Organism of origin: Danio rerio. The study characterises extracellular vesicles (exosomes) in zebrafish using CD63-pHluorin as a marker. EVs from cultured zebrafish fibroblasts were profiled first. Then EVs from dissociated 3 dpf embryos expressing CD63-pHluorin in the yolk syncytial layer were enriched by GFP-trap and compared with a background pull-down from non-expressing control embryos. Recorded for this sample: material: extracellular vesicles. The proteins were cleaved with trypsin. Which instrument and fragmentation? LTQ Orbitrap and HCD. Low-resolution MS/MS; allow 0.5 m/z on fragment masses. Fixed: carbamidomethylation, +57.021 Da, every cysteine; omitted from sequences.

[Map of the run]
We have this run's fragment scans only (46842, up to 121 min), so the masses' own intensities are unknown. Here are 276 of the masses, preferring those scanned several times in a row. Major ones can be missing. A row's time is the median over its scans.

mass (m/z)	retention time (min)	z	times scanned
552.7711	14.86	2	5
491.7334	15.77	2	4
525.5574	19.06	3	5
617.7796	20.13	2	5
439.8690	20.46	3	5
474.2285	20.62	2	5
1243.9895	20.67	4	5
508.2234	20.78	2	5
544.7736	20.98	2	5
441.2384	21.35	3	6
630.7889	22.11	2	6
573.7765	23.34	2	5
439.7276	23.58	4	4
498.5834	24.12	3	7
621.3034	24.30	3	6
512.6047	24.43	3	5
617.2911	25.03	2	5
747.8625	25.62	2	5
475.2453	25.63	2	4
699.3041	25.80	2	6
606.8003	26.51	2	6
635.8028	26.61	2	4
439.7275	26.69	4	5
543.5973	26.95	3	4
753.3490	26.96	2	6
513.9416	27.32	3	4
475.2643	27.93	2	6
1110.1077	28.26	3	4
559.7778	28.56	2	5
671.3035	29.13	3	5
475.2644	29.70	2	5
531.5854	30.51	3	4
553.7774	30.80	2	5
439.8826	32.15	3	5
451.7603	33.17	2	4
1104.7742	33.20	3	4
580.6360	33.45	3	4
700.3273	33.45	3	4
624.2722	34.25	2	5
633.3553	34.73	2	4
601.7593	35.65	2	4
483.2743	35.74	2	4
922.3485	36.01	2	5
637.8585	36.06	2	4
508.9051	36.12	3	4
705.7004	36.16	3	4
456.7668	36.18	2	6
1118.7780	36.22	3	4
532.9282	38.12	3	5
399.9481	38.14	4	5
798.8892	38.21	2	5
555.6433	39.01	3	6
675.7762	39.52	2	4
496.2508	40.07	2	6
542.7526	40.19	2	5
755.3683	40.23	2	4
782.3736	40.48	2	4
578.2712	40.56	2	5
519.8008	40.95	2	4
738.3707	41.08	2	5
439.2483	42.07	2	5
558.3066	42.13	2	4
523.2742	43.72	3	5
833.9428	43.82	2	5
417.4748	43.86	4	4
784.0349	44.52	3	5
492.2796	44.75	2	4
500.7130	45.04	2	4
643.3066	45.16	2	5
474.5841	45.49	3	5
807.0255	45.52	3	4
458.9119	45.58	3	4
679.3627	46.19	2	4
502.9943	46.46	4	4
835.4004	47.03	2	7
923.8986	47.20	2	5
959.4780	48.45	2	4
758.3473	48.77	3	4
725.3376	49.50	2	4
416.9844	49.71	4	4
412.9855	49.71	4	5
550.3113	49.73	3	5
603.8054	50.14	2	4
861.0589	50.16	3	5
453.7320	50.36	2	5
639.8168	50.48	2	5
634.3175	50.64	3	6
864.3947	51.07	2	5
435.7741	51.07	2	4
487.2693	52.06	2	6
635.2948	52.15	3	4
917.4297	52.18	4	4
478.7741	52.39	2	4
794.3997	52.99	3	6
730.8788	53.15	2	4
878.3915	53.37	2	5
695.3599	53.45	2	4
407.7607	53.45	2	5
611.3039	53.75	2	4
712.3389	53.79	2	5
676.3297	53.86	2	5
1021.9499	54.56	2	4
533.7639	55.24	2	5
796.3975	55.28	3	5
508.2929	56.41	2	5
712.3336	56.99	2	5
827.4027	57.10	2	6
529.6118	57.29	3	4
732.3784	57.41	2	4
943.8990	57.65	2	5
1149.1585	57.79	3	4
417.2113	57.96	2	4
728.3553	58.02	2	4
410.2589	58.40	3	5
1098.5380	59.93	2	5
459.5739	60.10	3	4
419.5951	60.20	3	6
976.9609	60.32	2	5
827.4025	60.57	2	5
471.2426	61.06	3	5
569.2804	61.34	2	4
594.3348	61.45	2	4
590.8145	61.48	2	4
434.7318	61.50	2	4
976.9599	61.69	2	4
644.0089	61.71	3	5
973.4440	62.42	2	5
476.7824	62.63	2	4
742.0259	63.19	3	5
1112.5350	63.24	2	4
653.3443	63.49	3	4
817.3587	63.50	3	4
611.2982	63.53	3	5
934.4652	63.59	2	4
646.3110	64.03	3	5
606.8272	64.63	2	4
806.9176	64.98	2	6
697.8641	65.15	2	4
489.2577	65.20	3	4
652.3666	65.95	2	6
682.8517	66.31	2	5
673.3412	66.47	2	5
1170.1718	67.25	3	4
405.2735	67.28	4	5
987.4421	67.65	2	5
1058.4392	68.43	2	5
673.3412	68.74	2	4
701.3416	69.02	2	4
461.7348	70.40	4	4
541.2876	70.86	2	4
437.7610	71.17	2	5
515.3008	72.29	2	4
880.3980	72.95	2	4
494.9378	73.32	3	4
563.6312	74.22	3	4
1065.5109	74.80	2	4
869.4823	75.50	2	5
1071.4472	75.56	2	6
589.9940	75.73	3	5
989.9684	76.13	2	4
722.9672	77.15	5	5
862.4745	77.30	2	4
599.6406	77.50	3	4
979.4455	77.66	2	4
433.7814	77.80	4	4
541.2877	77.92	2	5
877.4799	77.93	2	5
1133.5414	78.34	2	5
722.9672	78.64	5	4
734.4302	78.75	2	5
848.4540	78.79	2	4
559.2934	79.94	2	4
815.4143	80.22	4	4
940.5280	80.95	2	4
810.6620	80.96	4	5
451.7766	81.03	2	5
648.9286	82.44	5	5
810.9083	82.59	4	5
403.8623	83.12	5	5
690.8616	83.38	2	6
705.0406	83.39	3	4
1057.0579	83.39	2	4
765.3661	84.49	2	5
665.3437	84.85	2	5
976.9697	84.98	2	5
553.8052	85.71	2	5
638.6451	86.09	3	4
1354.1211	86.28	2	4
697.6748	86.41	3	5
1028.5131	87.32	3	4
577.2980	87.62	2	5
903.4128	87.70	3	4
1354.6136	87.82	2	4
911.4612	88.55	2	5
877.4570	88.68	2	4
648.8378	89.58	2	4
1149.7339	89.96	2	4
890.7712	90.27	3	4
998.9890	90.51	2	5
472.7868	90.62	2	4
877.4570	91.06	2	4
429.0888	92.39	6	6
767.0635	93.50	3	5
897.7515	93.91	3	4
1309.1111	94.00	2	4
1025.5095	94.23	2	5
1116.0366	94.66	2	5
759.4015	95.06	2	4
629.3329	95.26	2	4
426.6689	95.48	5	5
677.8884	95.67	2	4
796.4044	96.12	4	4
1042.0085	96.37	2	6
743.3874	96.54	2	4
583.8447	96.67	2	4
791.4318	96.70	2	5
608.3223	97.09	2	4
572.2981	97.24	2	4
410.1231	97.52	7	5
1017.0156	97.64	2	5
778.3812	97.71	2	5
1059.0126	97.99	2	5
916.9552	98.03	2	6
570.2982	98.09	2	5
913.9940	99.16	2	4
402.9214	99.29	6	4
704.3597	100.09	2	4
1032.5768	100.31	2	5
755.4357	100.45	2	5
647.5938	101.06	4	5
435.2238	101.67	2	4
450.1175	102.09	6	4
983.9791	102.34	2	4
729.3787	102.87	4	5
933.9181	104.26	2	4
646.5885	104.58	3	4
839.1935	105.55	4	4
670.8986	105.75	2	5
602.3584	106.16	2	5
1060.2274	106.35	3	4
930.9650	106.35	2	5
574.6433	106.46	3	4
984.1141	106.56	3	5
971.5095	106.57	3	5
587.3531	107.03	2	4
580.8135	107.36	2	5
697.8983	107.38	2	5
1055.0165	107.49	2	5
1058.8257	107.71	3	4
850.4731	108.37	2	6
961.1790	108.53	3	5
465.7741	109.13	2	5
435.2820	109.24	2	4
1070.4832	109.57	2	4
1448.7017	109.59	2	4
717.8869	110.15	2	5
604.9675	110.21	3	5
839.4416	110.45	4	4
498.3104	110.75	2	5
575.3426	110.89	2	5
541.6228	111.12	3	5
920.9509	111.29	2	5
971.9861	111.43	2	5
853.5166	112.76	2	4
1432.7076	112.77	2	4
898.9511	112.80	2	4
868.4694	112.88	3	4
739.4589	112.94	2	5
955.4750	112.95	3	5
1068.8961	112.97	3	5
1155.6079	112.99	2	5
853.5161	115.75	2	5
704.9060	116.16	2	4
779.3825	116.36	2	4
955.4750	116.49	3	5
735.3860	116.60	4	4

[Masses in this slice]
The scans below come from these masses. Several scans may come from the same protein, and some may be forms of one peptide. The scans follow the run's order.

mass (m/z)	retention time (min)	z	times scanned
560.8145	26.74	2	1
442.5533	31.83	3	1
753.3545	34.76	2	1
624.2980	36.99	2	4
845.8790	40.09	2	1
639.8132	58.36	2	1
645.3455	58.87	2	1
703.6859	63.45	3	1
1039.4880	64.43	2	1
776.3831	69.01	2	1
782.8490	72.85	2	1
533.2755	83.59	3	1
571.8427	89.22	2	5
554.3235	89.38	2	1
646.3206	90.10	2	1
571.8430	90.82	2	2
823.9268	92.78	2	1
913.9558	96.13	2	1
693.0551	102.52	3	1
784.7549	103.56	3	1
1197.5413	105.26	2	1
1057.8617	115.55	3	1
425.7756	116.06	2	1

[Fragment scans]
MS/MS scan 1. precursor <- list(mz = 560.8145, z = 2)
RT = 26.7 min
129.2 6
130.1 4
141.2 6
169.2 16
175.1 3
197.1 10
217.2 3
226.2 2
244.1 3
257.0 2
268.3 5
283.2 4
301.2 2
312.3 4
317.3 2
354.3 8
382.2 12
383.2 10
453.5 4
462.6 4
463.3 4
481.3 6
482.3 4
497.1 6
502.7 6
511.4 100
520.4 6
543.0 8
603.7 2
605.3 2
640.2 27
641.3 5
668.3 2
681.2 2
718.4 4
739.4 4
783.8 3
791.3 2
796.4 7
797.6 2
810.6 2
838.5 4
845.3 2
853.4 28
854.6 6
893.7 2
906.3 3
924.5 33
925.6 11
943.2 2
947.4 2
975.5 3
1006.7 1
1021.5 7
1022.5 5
Best match: VPAGGVSAVAHR
Reliability: very high, 99%
Identified fragments:
m/z 175.1: y1
m/z 383.2: y3
m/z 482.3: y4
m/z 640.2: y6
m/z 739.4: y7
m/z 796.4: y8
m/z 853.4: y9
m/z 924.5: y10
m/z 1021.5: y11
m/z 511.4: y11++
m/z 197.1: b2
m/z 268.3: b3
m/z 382.2: b5
m/z 481.3: b6
m/z 463.3: b6-H2O
m/z 791.3: b10-H2O
m/z 169.2: a2
m/z 354.3: a5
m/z 641.3: y6 13C
m/z 797.6: y8 13C
m/z 854.6: y9 13C
m/z 925.6: y10 13C
m/z 1022.5: y11 13C

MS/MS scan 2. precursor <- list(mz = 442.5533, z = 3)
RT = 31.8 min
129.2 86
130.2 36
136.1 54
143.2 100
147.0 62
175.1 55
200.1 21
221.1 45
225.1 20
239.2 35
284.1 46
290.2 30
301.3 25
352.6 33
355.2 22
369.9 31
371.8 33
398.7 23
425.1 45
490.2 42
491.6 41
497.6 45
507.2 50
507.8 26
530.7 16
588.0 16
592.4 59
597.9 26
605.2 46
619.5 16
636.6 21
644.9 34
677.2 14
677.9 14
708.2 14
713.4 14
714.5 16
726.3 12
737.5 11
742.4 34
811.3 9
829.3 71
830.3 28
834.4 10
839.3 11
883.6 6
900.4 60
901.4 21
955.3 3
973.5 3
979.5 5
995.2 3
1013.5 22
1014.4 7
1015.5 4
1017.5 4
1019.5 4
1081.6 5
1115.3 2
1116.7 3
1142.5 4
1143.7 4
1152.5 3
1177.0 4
Best match: AAGLLASHDAEDR
Reliability: very high, 99%
Identified fragments:
m/z 175.1: y1
m/z 290.2: y2
m/z 490.2: y4
m/z 605.2: y5
m/z 742.4: y6
m/z 371.8: y6++
m/z 829.3: y7
m/z 900.4: y8
m/z 1013.5: y9
m/z 507.2: y9++
m/z 592.4: y11++
m/z 143.2: b2
m/z 200.1: b3
m/z 811.3: y7-H2O
m/z 830.3: y7 13C
m/z 901.4: y8 13C
m/z 1014.4: y9 13C

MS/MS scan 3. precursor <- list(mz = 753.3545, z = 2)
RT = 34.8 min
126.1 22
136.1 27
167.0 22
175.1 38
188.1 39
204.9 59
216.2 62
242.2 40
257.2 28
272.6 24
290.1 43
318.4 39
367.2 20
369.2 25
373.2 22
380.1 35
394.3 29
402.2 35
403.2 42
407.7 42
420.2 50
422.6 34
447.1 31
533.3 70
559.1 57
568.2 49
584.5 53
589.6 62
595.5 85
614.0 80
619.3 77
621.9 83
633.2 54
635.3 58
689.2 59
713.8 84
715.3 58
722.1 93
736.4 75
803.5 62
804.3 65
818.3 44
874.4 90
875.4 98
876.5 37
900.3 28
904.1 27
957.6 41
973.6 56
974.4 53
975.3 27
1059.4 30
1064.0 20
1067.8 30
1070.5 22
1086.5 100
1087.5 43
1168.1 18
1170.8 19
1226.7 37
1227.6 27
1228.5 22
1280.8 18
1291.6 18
Best match: NTGM[Oxidation]IVANDANVDR
Reliability: very high, 99%
Identified fragments:
m/z 175.1: y1
m/z 290.1: y2
m/z 689.2: y6
m/z 803.5: y7
m/z 874.4: y8
m/z 973.6: y9
m/z 1086.5: y10
m/z 216.2: b2
m/z 420.2: b4
m/z 533.3: b5
m/z 403.2: b4-NH3
m/z 188.1: a2
m/z 402.2: b4-H2O or y7++
m/z 1087.5: y10 13C

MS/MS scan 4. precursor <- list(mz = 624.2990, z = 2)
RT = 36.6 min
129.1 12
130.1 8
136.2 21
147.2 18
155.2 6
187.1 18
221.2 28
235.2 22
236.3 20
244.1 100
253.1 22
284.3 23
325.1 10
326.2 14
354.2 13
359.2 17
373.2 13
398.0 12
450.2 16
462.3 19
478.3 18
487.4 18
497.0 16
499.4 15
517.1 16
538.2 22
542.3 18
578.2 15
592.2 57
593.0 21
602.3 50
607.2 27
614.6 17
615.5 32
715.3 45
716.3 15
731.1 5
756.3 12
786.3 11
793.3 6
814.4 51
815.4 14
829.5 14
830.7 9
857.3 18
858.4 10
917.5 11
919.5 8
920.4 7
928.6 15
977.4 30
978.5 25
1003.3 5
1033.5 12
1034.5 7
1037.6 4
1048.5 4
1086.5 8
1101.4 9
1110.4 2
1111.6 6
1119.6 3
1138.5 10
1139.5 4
Best match: unidentified

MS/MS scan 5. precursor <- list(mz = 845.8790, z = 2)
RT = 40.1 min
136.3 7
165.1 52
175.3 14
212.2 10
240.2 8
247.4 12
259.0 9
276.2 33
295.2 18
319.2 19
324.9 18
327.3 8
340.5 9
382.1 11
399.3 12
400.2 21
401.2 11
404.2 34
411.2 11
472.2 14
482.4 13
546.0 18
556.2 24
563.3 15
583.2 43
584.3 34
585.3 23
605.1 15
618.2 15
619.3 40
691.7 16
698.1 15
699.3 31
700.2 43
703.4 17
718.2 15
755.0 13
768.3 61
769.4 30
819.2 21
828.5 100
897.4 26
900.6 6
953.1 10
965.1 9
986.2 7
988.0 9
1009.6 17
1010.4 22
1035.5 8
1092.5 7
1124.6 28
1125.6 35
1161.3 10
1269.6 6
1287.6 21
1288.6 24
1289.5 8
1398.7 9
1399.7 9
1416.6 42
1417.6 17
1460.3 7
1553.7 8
Best match: M[Oxidation]QQYDLQGQTYGSR
Reliability: very high, 99%
Identified fragments:
m/z 175.3: y1
m/z 319.2: y3
m/z 482.4: y4
m/z 583.2: y5
m/z 768.3: y7
m/z 1009.6: y9
m/z 1124.6: y10
m/z 1287.6: y11
m/z 276.2: b2
m/z 404.2: b3
m/z 1269.6: y11-H2O
m/z 1398.7: y12-NH3
m/z 259.0: b2-NH3
m/z 136.3: imm Y
m/z 769.4: y7 13C
m/z 1399.7: y12-NH3 13C

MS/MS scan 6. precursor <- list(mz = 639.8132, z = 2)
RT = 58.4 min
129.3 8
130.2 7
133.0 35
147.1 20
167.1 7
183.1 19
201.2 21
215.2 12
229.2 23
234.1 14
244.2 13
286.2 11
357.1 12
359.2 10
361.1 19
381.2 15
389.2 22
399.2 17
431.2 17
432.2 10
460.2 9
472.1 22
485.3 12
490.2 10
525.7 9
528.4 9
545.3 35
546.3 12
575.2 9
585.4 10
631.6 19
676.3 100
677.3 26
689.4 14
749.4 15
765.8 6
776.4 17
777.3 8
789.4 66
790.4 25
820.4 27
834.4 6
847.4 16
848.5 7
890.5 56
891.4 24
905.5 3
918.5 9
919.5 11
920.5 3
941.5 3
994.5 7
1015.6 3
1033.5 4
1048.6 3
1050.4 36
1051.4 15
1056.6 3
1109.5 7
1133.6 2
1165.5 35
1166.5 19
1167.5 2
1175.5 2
Best match: ISSTNNGDTELK
Reliability: very high, 98%
Identified fragments:
m/z 147.1: y1
m/z 490.2: y4
m/z 776.4: y7
m/z 890.5: y8
m/z 1165.5: y11
m/z 201.2: b2
m/z 789.4: b8
m/z 183.1: b2-H2O
m/z 485.3: b5-H2O
m/z 389.2: b4 or y3
m/z 777.3: y7 13C
m/z 790.4: b8 13C
m/z 891.4: y8 13C
m/z 1166.5: y11 13C

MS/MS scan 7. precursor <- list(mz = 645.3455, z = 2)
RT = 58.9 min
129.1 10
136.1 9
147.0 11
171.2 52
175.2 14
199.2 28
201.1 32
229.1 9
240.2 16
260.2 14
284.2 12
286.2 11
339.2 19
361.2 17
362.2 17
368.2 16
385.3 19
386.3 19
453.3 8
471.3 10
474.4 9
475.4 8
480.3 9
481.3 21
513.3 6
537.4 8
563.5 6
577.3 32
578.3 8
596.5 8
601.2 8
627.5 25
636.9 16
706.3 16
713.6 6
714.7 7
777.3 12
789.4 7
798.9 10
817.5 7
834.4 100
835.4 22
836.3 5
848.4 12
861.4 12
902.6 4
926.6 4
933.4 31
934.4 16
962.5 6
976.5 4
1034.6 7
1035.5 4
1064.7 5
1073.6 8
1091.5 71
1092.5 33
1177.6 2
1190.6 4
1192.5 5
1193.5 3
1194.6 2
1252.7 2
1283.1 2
Best match: VVGTVGAEPFSAR
Reliability: very high, 99%
Identified fragments:
m/z 175.2: y1
m/z 480.3: y4
m/z 577.3: y5
m/z 706.3: y6
m/z 777.3: y7
m/z 834.4: y8
m/z 933.4: y9
m/z 1034.6: y10
m/z 1091.5: y11
m/z 1190.6: y12
m/z 199.2: b2
m/z 513.3: b6
m/z 229.1: y2-NH3
m/z 817.5: y8-NH3
m/z 1073.6: y11-H2O
m/z 537.4: y11-H2O++
m/z 339.2: b4-H2O
m/z 171.2: a2
m/z 578.3: y5 13C
m/z 835.4: y8 13C
m/z 934.4: y9 13C
m/z 1035.5: y10 13C
m/z 1092.5: y11 13C

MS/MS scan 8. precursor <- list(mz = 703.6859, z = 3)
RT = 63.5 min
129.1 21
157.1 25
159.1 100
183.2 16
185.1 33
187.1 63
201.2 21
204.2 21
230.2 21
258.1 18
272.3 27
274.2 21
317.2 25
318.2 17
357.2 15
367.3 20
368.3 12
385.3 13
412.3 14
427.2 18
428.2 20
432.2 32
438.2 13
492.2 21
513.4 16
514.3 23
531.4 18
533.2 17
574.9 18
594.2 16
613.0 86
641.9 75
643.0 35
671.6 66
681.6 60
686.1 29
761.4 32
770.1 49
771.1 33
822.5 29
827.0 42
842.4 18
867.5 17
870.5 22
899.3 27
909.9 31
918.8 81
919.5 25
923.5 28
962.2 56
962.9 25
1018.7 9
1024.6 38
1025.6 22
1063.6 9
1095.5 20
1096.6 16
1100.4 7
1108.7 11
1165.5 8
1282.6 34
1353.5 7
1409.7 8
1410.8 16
Best match: SVSPSLEGAGEATTGPHVDLGK
Reliability: very high, 99%
Identified fragments:
m/z 204.2: y2
m/z 317.2: y3
m/z 432.2: y4
m/z 531.4: y5
m/z 822.5: y8
m/z 923.5: y9
m/z 1024.6: y10
m/z 1095.5: y11
m/z 613.0: y12++
m/z 428.2: y13+++
m/z 1409.7: y15
m/z 770.1: y16++
m/z 918.8: y19++
m/z 962.2: y20++
m/z 187.1: b2
m/z 274.2: b3
m/z 594.2: b13++
m/z 129.1: y1-H2O
m/z 514.3: y5-NH3
m/z 867.5: b10-H2O
m/z 159.1: a2
m/z 1025.6: y10 13C
m/z 1096.6: y11 13C

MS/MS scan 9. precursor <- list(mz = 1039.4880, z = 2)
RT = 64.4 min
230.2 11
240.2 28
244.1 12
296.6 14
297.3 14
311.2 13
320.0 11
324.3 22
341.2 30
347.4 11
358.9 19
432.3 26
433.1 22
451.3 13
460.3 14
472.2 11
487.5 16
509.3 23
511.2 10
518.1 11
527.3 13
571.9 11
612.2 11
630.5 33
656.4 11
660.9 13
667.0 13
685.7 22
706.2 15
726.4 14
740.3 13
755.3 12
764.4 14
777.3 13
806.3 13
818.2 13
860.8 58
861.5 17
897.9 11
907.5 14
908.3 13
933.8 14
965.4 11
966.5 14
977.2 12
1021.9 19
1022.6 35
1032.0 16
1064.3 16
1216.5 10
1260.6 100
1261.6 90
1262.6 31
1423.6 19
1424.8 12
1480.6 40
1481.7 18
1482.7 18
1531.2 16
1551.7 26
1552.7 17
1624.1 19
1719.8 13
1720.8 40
Best match: ETQPAAGYPVVCVTSCNPK
Reliability: very high, 99%
Identified fragments:
m/z 244.1: y2
m/z 518.1: y4
m/z 706.2: y6
m/z 965.4: y8
m/z 1064.3: y9
m/z 1260.6: y11
m/z 630.5: y11++
m/z 1423.6: y12
m/z 1480.6: y13
m/z 1551.7: y14
m/z 1719.8: y16
m/z 860.8: y16++
m/z 527.3: b5
m/z 818.2: b8
m/z 1720.8: b16
m/z 509.3: b5-H2O
m/z 341.2: y3-NH3 or b3-H2O
m/z 1261.6: y11 13C
m/z 1424.8: y12 13C
m/z 1481.7: y13 13C
m/z 1552.7: y14 13C

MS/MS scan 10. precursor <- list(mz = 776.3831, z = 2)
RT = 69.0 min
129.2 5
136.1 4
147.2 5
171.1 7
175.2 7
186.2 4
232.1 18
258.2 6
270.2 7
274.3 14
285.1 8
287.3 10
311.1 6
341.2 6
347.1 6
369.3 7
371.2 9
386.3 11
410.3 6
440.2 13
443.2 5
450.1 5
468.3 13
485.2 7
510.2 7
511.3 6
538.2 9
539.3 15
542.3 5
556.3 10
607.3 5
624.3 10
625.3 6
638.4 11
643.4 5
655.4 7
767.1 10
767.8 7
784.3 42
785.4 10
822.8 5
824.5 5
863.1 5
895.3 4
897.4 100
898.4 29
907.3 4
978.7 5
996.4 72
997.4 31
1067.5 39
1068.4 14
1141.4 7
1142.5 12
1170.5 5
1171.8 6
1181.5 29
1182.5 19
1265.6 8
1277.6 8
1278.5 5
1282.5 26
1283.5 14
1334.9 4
Best match: LGVTNAVICNYDGR
Reliability: very high, 99%
Identified fragments:
m/z 175.2: y1
m/z 232.1: y2
m/z 347.1: y3
m/z 510.2: y4
m/z 624.3: y5
m/z 784.3: y6
m/z 897.4: y7
m/z 996.4: y8
m/z 1067.5: y9
m/z 1181.5: y10
m/z 1282.5: y11
m/z 171.1: b2
m/z 270.2: b3
m/z 371.2: b4
m/z 485.2: b5
m/z 556.3: b6
m/z 655.4: b7
m/z 607.3: y5-NH3
m/z 440.2: y7-H2O++
m/z 1265.6: y11-NH3
m/z 468.3: b5-NH3
m/z 538.2: b6-H2O
m/z 539.3: b6-NH3
m/z 638.4: b7-NH3
m/z 136.1: imm Y
m/z 785.4: y6 13C
m/z 898.4: y7 13C
m/z 997.4: y8 13C
m/z 1068.4: y9 13C
m/z 1182.5: y10 13C
m/z 1283.5: y11 13C

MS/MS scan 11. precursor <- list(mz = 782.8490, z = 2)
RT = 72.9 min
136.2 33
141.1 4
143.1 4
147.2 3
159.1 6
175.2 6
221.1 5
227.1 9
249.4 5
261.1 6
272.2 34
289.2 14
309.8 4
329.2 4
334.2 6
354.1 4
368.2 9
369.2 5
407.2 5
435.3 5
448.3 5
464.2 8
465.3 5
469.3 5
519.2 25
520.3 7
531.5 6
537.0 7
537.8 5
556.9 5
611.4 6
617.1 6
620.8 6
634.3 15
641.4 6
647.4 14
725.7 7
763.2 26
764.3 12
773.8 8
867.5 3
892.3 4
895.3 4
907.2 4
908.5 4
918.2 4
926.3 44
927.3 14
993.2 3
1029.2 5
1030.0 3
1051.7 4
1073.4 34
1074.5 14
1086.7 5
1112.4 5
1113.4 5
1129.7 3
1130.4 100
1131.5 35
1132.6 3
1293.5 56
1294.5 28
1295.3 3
Best match: TGIYGFYEDTENR
Reliability: very high, 99%
Identified fragments:
m/z 175.2: y1
m/z 289.2: y2
m/z 519.2: y4
m/z 634.3: y5
m/z 763.2: y6
m/z 926.3: y7
m/z 1073.4: y8
m/z 1130.4: y9
m/z 1293.5: y10
m/z 647.4: y10++
m/z 159.1: b2
m/z 272.2: b3
m/z 435.3: b4
m/z 617.1: y5-NH3
m/z 1112.4: y9-H2O
m/z 1113.4: y9-NH3
m/z 141.1: b2-H2O
m/z 407.2: a4
m/z 464.2: a5
m/z 611.4: a6
m/z 773.8: precursor-H2O++
m/z 136.2: imm Y
m/z 520.3: y4 13C
m/z 764.3: y6 13C
m/z 927.3: y7 13C
m/z 1074.5: y8 13C
m/z 1131.5: y9 13C
m/z 1294.5: y10 13C

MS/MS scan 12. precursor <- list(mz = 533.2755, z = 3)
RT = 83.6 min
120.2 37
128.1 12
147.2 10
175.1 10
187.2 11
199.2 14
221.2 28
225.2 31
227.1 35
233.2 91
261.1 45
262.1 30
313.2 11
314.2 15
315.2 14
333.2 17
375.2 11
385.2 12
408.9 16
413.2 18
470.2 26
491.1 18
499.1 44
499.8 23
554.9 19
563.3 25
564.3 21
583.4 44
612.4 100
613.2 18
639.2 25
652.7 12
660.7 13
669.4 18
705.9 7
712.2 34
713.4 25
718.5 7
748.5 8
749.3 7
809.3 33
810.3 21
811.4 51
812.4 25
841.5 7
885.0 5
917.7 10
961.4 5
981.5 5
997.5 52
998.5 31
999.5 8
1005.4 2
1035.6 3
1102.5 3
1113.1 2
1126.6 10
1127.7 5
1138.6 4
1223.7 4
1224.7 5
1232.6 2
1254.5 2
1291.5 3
Best match: LFNPEWVELHASR
Reliability: very high, 99%
Identified fragments:
m/z 175.1: y1
m/z 262.1: y2
m/z 333.2: y3
m/z 470.2: y4
m/z 583.4: y5
m/z 811.4: y7
m/z 997.5: y8
m/z 499.1: y8++
m/z 1126.6: y9
m/z 1223.7: y10
m/z 612.4: y10++
m/z 261.1: b2
m/z 375.2: b3
m/z 554.9: y9-H2O++
m/z 385.2: b6-H2O++
m/z 233.2: a2
m/z 712.2: b12++ or y6
m/z 120.2: imm F
m/z 812.4: y7 13C
m/z 998.5: y8 13C
m/z 1127.7: y9 13C

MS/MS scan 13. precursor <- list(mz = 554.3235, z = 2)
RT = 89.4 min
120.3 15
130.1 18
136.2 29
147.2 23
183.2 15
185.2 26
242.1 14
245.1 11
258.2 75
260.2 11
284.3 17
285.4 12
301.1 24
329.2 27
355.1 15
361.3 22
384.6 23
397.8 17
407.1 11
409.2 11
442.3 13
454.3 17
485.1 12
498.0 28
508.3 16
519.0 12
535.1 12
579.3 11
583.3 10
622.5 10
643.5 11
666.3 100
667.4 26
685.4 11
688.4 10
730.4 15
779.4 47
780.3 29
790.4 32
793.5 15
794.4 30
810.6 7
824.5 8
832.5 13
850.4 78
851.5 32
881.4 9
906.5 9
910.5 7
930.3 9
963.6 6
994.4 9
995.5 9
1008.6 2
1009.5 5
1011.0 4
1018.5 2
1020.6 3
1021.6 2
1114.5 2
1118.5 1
Best match: SGIAISAFTIK
Reliability: very high, 99%
Identified fragments:
m/z 147.2: y1
m/z 260.2: y2
m/z 361.3: y3
m/z 508.3: y4
m/z 579.3: y5
m/z 666.3: y6
m/z 779.4: y7
m/z 850.4: y8
m/z 963.6: y9
m/z 1020.6: y10
m/z 258.2: b3
m/z 329.2: b4
m/z 442.3: b5
m/z 130.1: y1-NH3
m/z 242.1: y2-H2O
m/z 832.5: y8-H2O
m/z 301.1: a4
m/z 120.3: imm F
m/z 667.4: y6 13C
m/z 780.3: y7 13C
m/z 851.5: y8 13C
m/z 1021.6: y10 13C

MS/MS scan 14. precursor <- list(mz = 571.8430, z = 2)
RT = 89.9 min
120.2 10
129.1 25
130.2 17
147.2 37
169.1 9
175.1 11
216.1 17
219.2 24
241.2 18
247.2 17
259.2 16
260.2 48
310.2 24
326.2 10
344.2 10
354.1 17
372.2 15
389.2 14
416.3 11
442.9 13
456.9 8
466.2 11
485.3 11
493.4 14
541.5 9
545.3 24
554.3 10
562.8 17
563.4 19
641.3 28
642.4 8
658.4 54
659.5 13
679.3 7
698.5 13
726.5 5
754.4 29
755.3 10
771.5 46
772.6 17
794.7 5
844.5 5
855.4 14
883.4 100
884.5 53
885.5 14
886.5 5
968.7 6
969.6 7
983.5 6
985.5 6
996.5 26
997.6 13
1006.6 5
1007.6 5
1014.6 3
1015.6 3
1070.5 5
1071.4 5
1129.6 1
Best match: NEKLLRELK
Reliability: low, 60%
Identified fragments:
m/z 147.2: y1
m/z 260.2: y2
m/z 389.2: y3
m/z 545.3: y4
m/z 658.4: y5
m/z 771.5: y6
m/z 485.3: b4
m/z 754.4: b6
m/z 883.4: b7
m/z 996.5: b8
m/z 129.1: y1-H2O
m/z 354.1: b3-H2O
m/z 216.1: a2
m/z 344.2: a3
m/z 726.5: a6
m/z 855.4: a7
m/z 968.7: a8
m/z 372.2: b3 or y3-NH3
m/z 562.8: precursor-H2O++
m/z 659.5: y5 13C
m/z 755.3: b6 13C
m/z 772.6: y6 13C
m/z 884.5: b7 13C
m/z 997.6: b8 13C

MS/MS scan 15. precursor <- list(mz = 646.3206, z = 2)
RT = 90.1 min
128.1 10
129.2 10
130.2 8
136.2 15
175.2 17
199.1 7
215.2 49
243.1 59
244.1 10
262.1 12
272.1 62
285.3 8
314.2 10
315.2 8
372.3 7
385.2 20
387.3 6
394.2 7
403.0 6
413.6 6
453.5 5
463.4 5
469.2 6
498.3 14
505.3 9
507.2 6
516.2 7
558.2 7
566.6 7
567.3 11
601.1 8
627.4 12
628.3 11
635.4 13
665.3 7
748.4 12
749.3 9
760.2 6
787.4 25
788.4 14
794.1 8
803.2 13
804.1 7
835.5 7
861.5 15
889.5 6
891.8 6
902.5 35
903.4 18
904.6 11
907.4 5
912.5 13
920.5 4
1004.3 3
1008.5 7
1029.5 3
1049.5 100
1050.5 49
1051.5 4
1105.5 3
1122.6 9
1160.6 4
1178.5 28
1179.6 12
Best match: IEFDCELIPR
Reliability: very high, 99%
Identified fragments:
m/z 175.2: y1
m/z 272.1: y2
m/z 385.2: y3
m/z 498.3: y4
m/z 627.4: y5
m/z 314.2: y5++
m/z 787.4: y6
m/z 394.2: y6++
m/z 902.5: y7
m/z 1049.5: y8
m/z 1178.5: y9
m/z 243.1: b2
m/z 505.3: b4
m/z 665.3: b5
m/z 794.1: b6
m/z 907.4: b7
m/z 516.2: y8-H2O++
m/z 1160.6: y9-H2O
m/z 215.2: a2
m/z 788.4: y6 13C
m/z 903.4: y7 13C
m/z 1050.5: y8 13C
m/z 1179.6: y9 13C

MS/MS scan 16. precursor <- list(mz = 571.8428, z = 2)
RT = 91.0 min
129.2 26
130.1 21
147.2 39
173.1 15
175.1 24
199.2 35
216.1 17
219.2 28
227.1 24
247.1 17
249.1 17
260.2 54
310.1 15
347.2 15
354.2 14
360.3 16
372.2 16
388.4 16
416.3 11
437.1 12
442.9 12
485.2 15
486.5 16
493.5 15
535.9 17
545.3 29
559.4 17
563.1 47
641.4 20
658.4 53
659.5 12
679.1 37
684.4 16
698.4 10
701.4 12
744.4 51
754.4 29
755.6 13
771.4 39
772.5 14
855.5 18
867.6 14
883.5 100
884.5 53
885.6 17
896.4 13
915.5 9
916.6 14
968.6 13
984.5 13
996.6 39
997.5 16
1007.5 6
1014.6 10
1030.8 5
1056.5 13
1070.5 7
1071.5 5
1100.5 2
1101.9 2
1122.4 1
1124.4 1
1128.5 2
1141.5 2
Best match: NEKLLRELK
Reliability: low, 55%
Identified fragments:
m/z 147.2: y1
m/z 260.2: y2
m/z 545.3: y4
m/z 658.4: y5
m/z 771.4: y6
m/z 372.2: b3
m/z 485.2: b4
m/z 754.4: b6
m/z 883.5: b7
m/z 996.6: b8
m/z 641.4: y5-NH3
m/z 227.1: b2-NH3
m/z 354.2: b3-H2O
m/z 216.1: a2
m/z 563.1: precursor-H2O++
m/z 659.5: y5 13C
m/z 755.6: b6 13C
m/z 772.5: y6 13C
m/z 884.5: b7 13C
m/z 997.5: b8 13C

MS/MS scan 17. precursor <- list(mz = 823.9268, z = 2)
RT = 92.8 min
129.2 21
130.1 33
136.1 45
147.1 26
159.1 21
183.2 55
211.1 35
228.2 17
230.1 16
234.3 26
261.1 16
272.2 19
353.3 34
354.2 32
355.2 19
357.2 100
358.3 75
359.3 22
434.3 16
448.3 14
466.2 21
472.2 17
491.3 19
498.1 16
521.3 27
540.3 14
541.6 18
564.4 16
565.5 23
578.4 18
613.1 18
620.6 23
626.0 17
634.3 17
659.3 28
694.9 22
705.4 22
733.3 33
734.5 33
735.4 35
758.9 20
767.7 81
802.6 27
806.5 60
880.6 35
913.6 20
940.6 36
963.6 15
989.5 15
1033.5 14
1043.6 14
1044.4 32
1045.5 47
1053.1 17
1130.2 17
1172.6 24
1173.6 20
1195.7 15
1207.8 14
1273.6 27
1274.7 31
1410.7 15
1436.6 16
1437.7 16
Best match: LPYTQYFGGVSSLSK
Reliability: very high, 99%
Identified fragments:
m/z 147.1: y1
m/z 234.3: y2
m/z 434.3: y4
m/z 521.3: y5
m/z 620.6: y6
m/z 734.5: y8
m/z 1044.4: y10
m/z 1172.6: y11
m/z 1273.6: y12
m/z 1436.6: y13
m/z 767.7: y14++
m/z 211.1: b2
m/z 913.6: b7
m/z 129.2: y1-H2O
m/z 130.1: y1-NH3
m/z 1195.7: b11-H2O
m/z 183.2: a2
m/z 136.1: imm Y
m/z 1173.6: y11 13C
m/z 1437.7: y13 13C

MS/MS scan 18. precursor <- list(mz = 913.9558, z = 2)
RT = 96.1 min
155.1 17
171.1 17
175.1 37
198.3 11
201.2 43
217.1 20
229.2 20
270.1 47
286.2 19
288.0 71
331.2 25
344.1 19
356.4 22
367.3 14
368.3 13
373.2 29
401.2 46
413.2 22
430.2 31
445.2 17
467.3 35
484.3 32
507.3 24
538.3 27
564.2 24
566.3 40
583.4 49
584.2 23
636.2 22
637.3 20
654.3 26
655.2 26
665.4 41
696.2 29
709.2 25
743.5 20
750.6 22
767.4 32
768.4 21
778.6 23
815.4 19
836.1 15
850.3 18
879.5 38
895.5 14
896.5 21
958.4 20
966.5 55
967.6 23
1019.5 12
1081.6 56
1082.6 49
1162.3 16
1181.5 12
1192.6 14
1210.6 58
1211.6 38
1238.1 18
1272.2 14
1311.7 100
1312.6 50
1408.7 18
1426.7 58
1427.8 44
Best match: ATDLDTEDSTLTYIIR
Reliability: very high, 99%
Identified fragments:
m/z 175.1: y1
m/z 564.2: y4
m/z 665.4: y5
m/z 778.6: y6
m/z 879.5: y7
m/z 966.5: y8
m/z 1081.6: y9
m/z 1210.6: y10
m/z 1311.7: y11
m/z 1426.7: y12
m/z 1192.6: y10-H2O
m/z 155.1: b2-H2O
m/z 373.2: a4
m/z 270.1: b3-H2O or y2-H2O
m/z 288.0: b3 or y2
m/z 401.2: b4 or y3
m/z 967.6: y8 13C
m/z 1211.6: y10 13C
m/z 1312.6: y11 13C
m/z 1427.8: y12 13C

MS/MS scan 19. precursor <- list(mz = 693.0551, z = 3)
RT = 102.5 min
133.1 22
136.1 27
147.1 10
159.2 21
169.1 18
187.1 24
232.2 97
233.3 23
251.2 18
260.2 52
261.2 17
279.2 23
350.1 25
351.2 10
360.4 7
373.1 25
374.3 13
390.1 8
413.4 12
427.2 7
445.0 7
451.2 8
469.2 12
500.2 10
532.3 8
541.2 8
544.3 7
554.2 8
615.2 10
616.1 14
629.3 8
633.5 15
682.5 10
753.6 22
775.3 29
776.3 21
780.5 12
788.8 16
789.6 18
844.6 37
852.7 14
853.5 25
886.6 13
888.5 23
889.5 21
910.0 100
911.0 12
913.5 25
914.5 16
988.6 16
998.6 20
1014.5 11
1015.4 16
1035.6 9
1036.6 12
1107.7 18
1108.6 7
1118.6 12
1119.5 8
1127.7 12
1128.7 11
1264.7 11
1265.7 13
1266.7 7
Best match: CVLQAAAVHLTPVTLELGGK
Reliability: very high, 99%
Identified fragments:
m/z 147.1: y1
m/z 913.5: y9
m/z 1014.5: y10
m/z 1127.7: y11
m/z 1264.7: y12
m/z 682.5: y13++
m/z 753.6: y15++
m/z 788.8: y16++
m/z 910.0: y18++
m/z 260.2: b2
m/z 373.1: b3
m/z 532.3: b10++
m/z 852.7: b16++
m/z 554.2: b5-H2O
m/z 133.1: a1
m/z 232.2: a2
m/z 544.3: a5
m/z 187.1: y2-NH3 or b3++
m/z 914.5: y9 13C

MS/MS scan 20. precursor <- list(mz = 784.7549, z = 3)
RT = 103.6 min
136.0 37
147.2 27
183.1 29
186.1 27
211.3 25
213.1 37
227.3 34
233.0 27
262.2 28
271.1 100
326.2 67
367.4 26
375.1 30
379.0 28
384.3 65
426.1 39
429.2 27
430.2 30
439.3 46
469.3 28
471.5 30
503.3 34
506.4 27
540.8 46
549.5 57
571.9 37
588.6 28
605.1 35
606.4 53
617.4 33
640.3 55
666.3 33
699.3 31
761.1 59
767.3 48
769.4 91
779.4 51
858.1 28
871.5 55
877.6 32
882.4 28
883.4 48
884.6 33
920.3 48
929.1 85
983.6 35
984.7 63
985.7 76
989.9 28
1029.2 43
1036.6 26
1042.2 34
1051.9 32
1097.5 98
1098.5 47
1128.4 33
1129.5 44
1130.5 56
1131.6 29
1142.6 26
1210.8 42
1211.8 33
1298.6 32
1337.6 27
Best match: AAQLLDKDSSIINTLEHQLSR
Reliability: very high, 99%
Identified fragments:
m/z 262.2: y2
m/z 375.1: y3
m/z 503.3: y4
m/z 640.3: y5
m/z 769.4: y6
m/z 882.4: y7
m/z 983.6: y8
m/z 1097.5: y9
m/z 549.5: y9++
m/z 1210.8: y10
m/z 761.1: y20+++
m/z 271.1: b3
m/z 384.3: b4
m/z 1142.6: b11
m/z 571.9: b11++
m/z 989.9: b18++
m/z 506.4: b10-H2O++
m/z 469.3: a5
m/z 1098.5: y9 13C
m/z 1211.8: y10 13C

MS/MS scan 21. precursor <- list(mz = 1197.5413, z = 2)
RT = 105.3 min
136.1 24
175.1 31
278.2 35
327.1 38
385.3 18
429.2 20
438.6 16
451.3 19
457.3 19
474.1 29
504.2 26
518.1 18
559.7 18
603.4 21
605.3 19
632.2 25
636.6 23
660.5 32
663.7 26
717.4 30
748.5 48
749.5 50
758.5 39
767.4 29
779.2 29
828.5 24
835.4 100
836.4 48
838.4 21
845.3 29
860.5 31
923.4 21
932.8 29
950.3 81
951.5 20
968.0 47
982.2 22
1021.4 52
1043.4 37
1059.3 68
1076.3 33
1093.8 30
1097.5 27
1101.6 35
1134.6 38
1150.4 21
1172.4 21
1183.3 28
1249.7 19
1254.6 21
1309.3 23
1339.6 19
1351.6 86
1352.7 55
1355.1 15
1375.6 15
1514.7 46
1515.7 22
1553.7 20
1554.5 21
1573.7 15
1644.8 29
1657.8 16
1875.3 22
Best match: YNPDNFEYGCLADSPSLLYR
Reliability: very high, 99%
Identified fragments:
m/z 175.1: y1
m/z 451.3: y3
m/z 748.5: y6
m/z 835.4: y7
m/z 950.3: y8
m/z 1021.4: y9
m/z 1134.6: y10
m/z 1351.6: y12
m/z 1514.7: y13
m/z 1059.3: y18++
m/z 278.2: b2
m/z 1043.4: b8
m/z 836.4: y7 13C
m/z 1352.7: y12 13C
m/z 1515.7: y13 13C

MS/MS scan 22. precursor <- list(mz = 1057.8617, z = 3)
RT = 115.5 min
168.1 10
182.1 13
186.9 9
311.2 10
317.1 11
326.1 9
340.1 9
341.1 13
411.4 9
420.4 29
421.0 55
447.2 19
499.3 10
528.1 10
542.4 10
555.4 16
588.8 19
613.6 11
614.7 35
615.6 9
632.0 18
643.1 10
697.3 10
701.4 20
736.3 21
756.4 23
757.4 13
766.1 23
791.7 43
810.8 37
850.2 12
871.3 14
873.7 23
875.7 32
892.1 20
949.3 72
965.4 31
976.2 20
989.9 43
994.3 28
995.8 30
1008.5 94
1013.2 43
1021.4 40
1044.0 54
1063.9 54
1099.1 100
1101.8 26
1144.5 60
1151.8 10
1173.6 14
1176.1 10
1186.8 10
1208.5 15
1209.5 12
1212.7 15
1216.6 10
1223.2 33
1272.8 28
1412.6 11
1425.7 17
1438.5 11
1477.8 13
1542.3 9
Best match: no confident match

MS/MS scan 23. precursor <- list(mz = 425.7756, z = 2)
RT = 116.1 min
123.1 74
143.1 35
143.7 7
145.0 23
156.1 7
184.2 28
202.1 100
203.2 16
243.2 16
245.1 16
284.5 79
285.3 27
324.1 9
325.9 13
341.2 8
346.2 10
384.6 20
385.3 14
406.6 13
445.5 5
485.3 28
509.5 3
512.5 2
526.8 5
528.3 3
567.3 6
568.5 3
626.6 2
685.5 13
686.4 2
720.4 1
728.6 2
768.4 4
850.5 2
Best match: no confident match

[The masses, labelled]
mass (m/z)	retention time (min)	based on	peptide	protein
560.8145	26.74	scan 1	VPAGGVSAVAHR	gde1
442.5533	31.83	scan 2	AAGLLASHDAEDR	agps
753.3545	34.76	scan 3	NTGM[Oxidation]IVANDANVDR	nop2
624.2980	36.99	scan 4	unassigned	-
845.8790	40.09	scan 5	M[Oxidation]QQYDLQGQTYGSR	ncln
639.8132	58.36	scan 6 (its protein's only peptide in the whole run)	ISSTNNGDTELK	panx1a (rests on one peptide)
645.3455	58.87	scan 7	VVGTVGAEPFSAR	frem2b
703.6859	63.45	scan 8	SVSPSLEGAGEATTGPHVDLGK	ncln
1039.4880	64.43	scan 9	ETQPAAGYPVVCVTSCNPK	frem2b
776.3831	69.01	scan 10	LGVTNAVICNYDGR	nop2
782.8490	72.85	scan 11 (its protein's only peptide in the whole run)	TGIYGFYEDTENR	serpinh1b (rests on one peptide)
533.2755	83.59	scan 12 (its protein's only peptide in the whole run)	LFNPEWVELHASR	alg6 (rests on one peptide)
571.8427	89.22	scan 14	NEKLLRELK (uncertain)	-
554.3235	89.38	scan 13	SGIAISAFTIK	frem2b
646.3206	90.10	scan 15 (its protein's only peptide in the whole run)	IEFDCELIPR	rcc2 (rests on one peptide)
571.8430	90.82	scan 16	NEKLLRELK (uncertain)	-
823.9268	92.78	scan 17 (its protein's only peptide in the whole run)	LPYTQYFGGVSSLSK	b4galt1l (rests on one peptide)
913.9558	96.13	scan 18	ATDLDTEDSTLTYIIR	frem2b
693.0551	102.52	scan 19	CVLQAAAVHLTPVTLELGGK	aldh3b1
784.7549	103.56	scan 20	AAQLLDKDSSIINTLEHQLSR	ncln
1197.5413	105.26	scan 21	YNPDNFEYGCLADSPSLLYR	frem2b
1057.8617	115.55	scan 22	unassigned	-
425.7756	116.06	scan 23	unassigned	-

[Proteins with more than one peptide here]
- Scans 3 and 10: 2 peptides of 28S rRNA (Cytosine(4447)-C(5))-methyltransferase (nop2, A0A8M1P6F7). These scans cover residues 406-419 and 430-443 of its 739 residues.
- Scans 5, 8 and 20: 3 peptides of BOS complex subunit ncln (ncln, Q6NZ07). These scans cover residues 44-57, 397-418 and 473-493 of its 572 residues.
- Scans 7, 9, 13, 18 and 21: 5 peptides of FRAS1-related extracellular matrix 2b (frem2b, B6IDE7). These scans cover residues 1077-1087, 1277-1292, 2339-2357, 2460-2472 and 2881-2900 of its 3116 residues.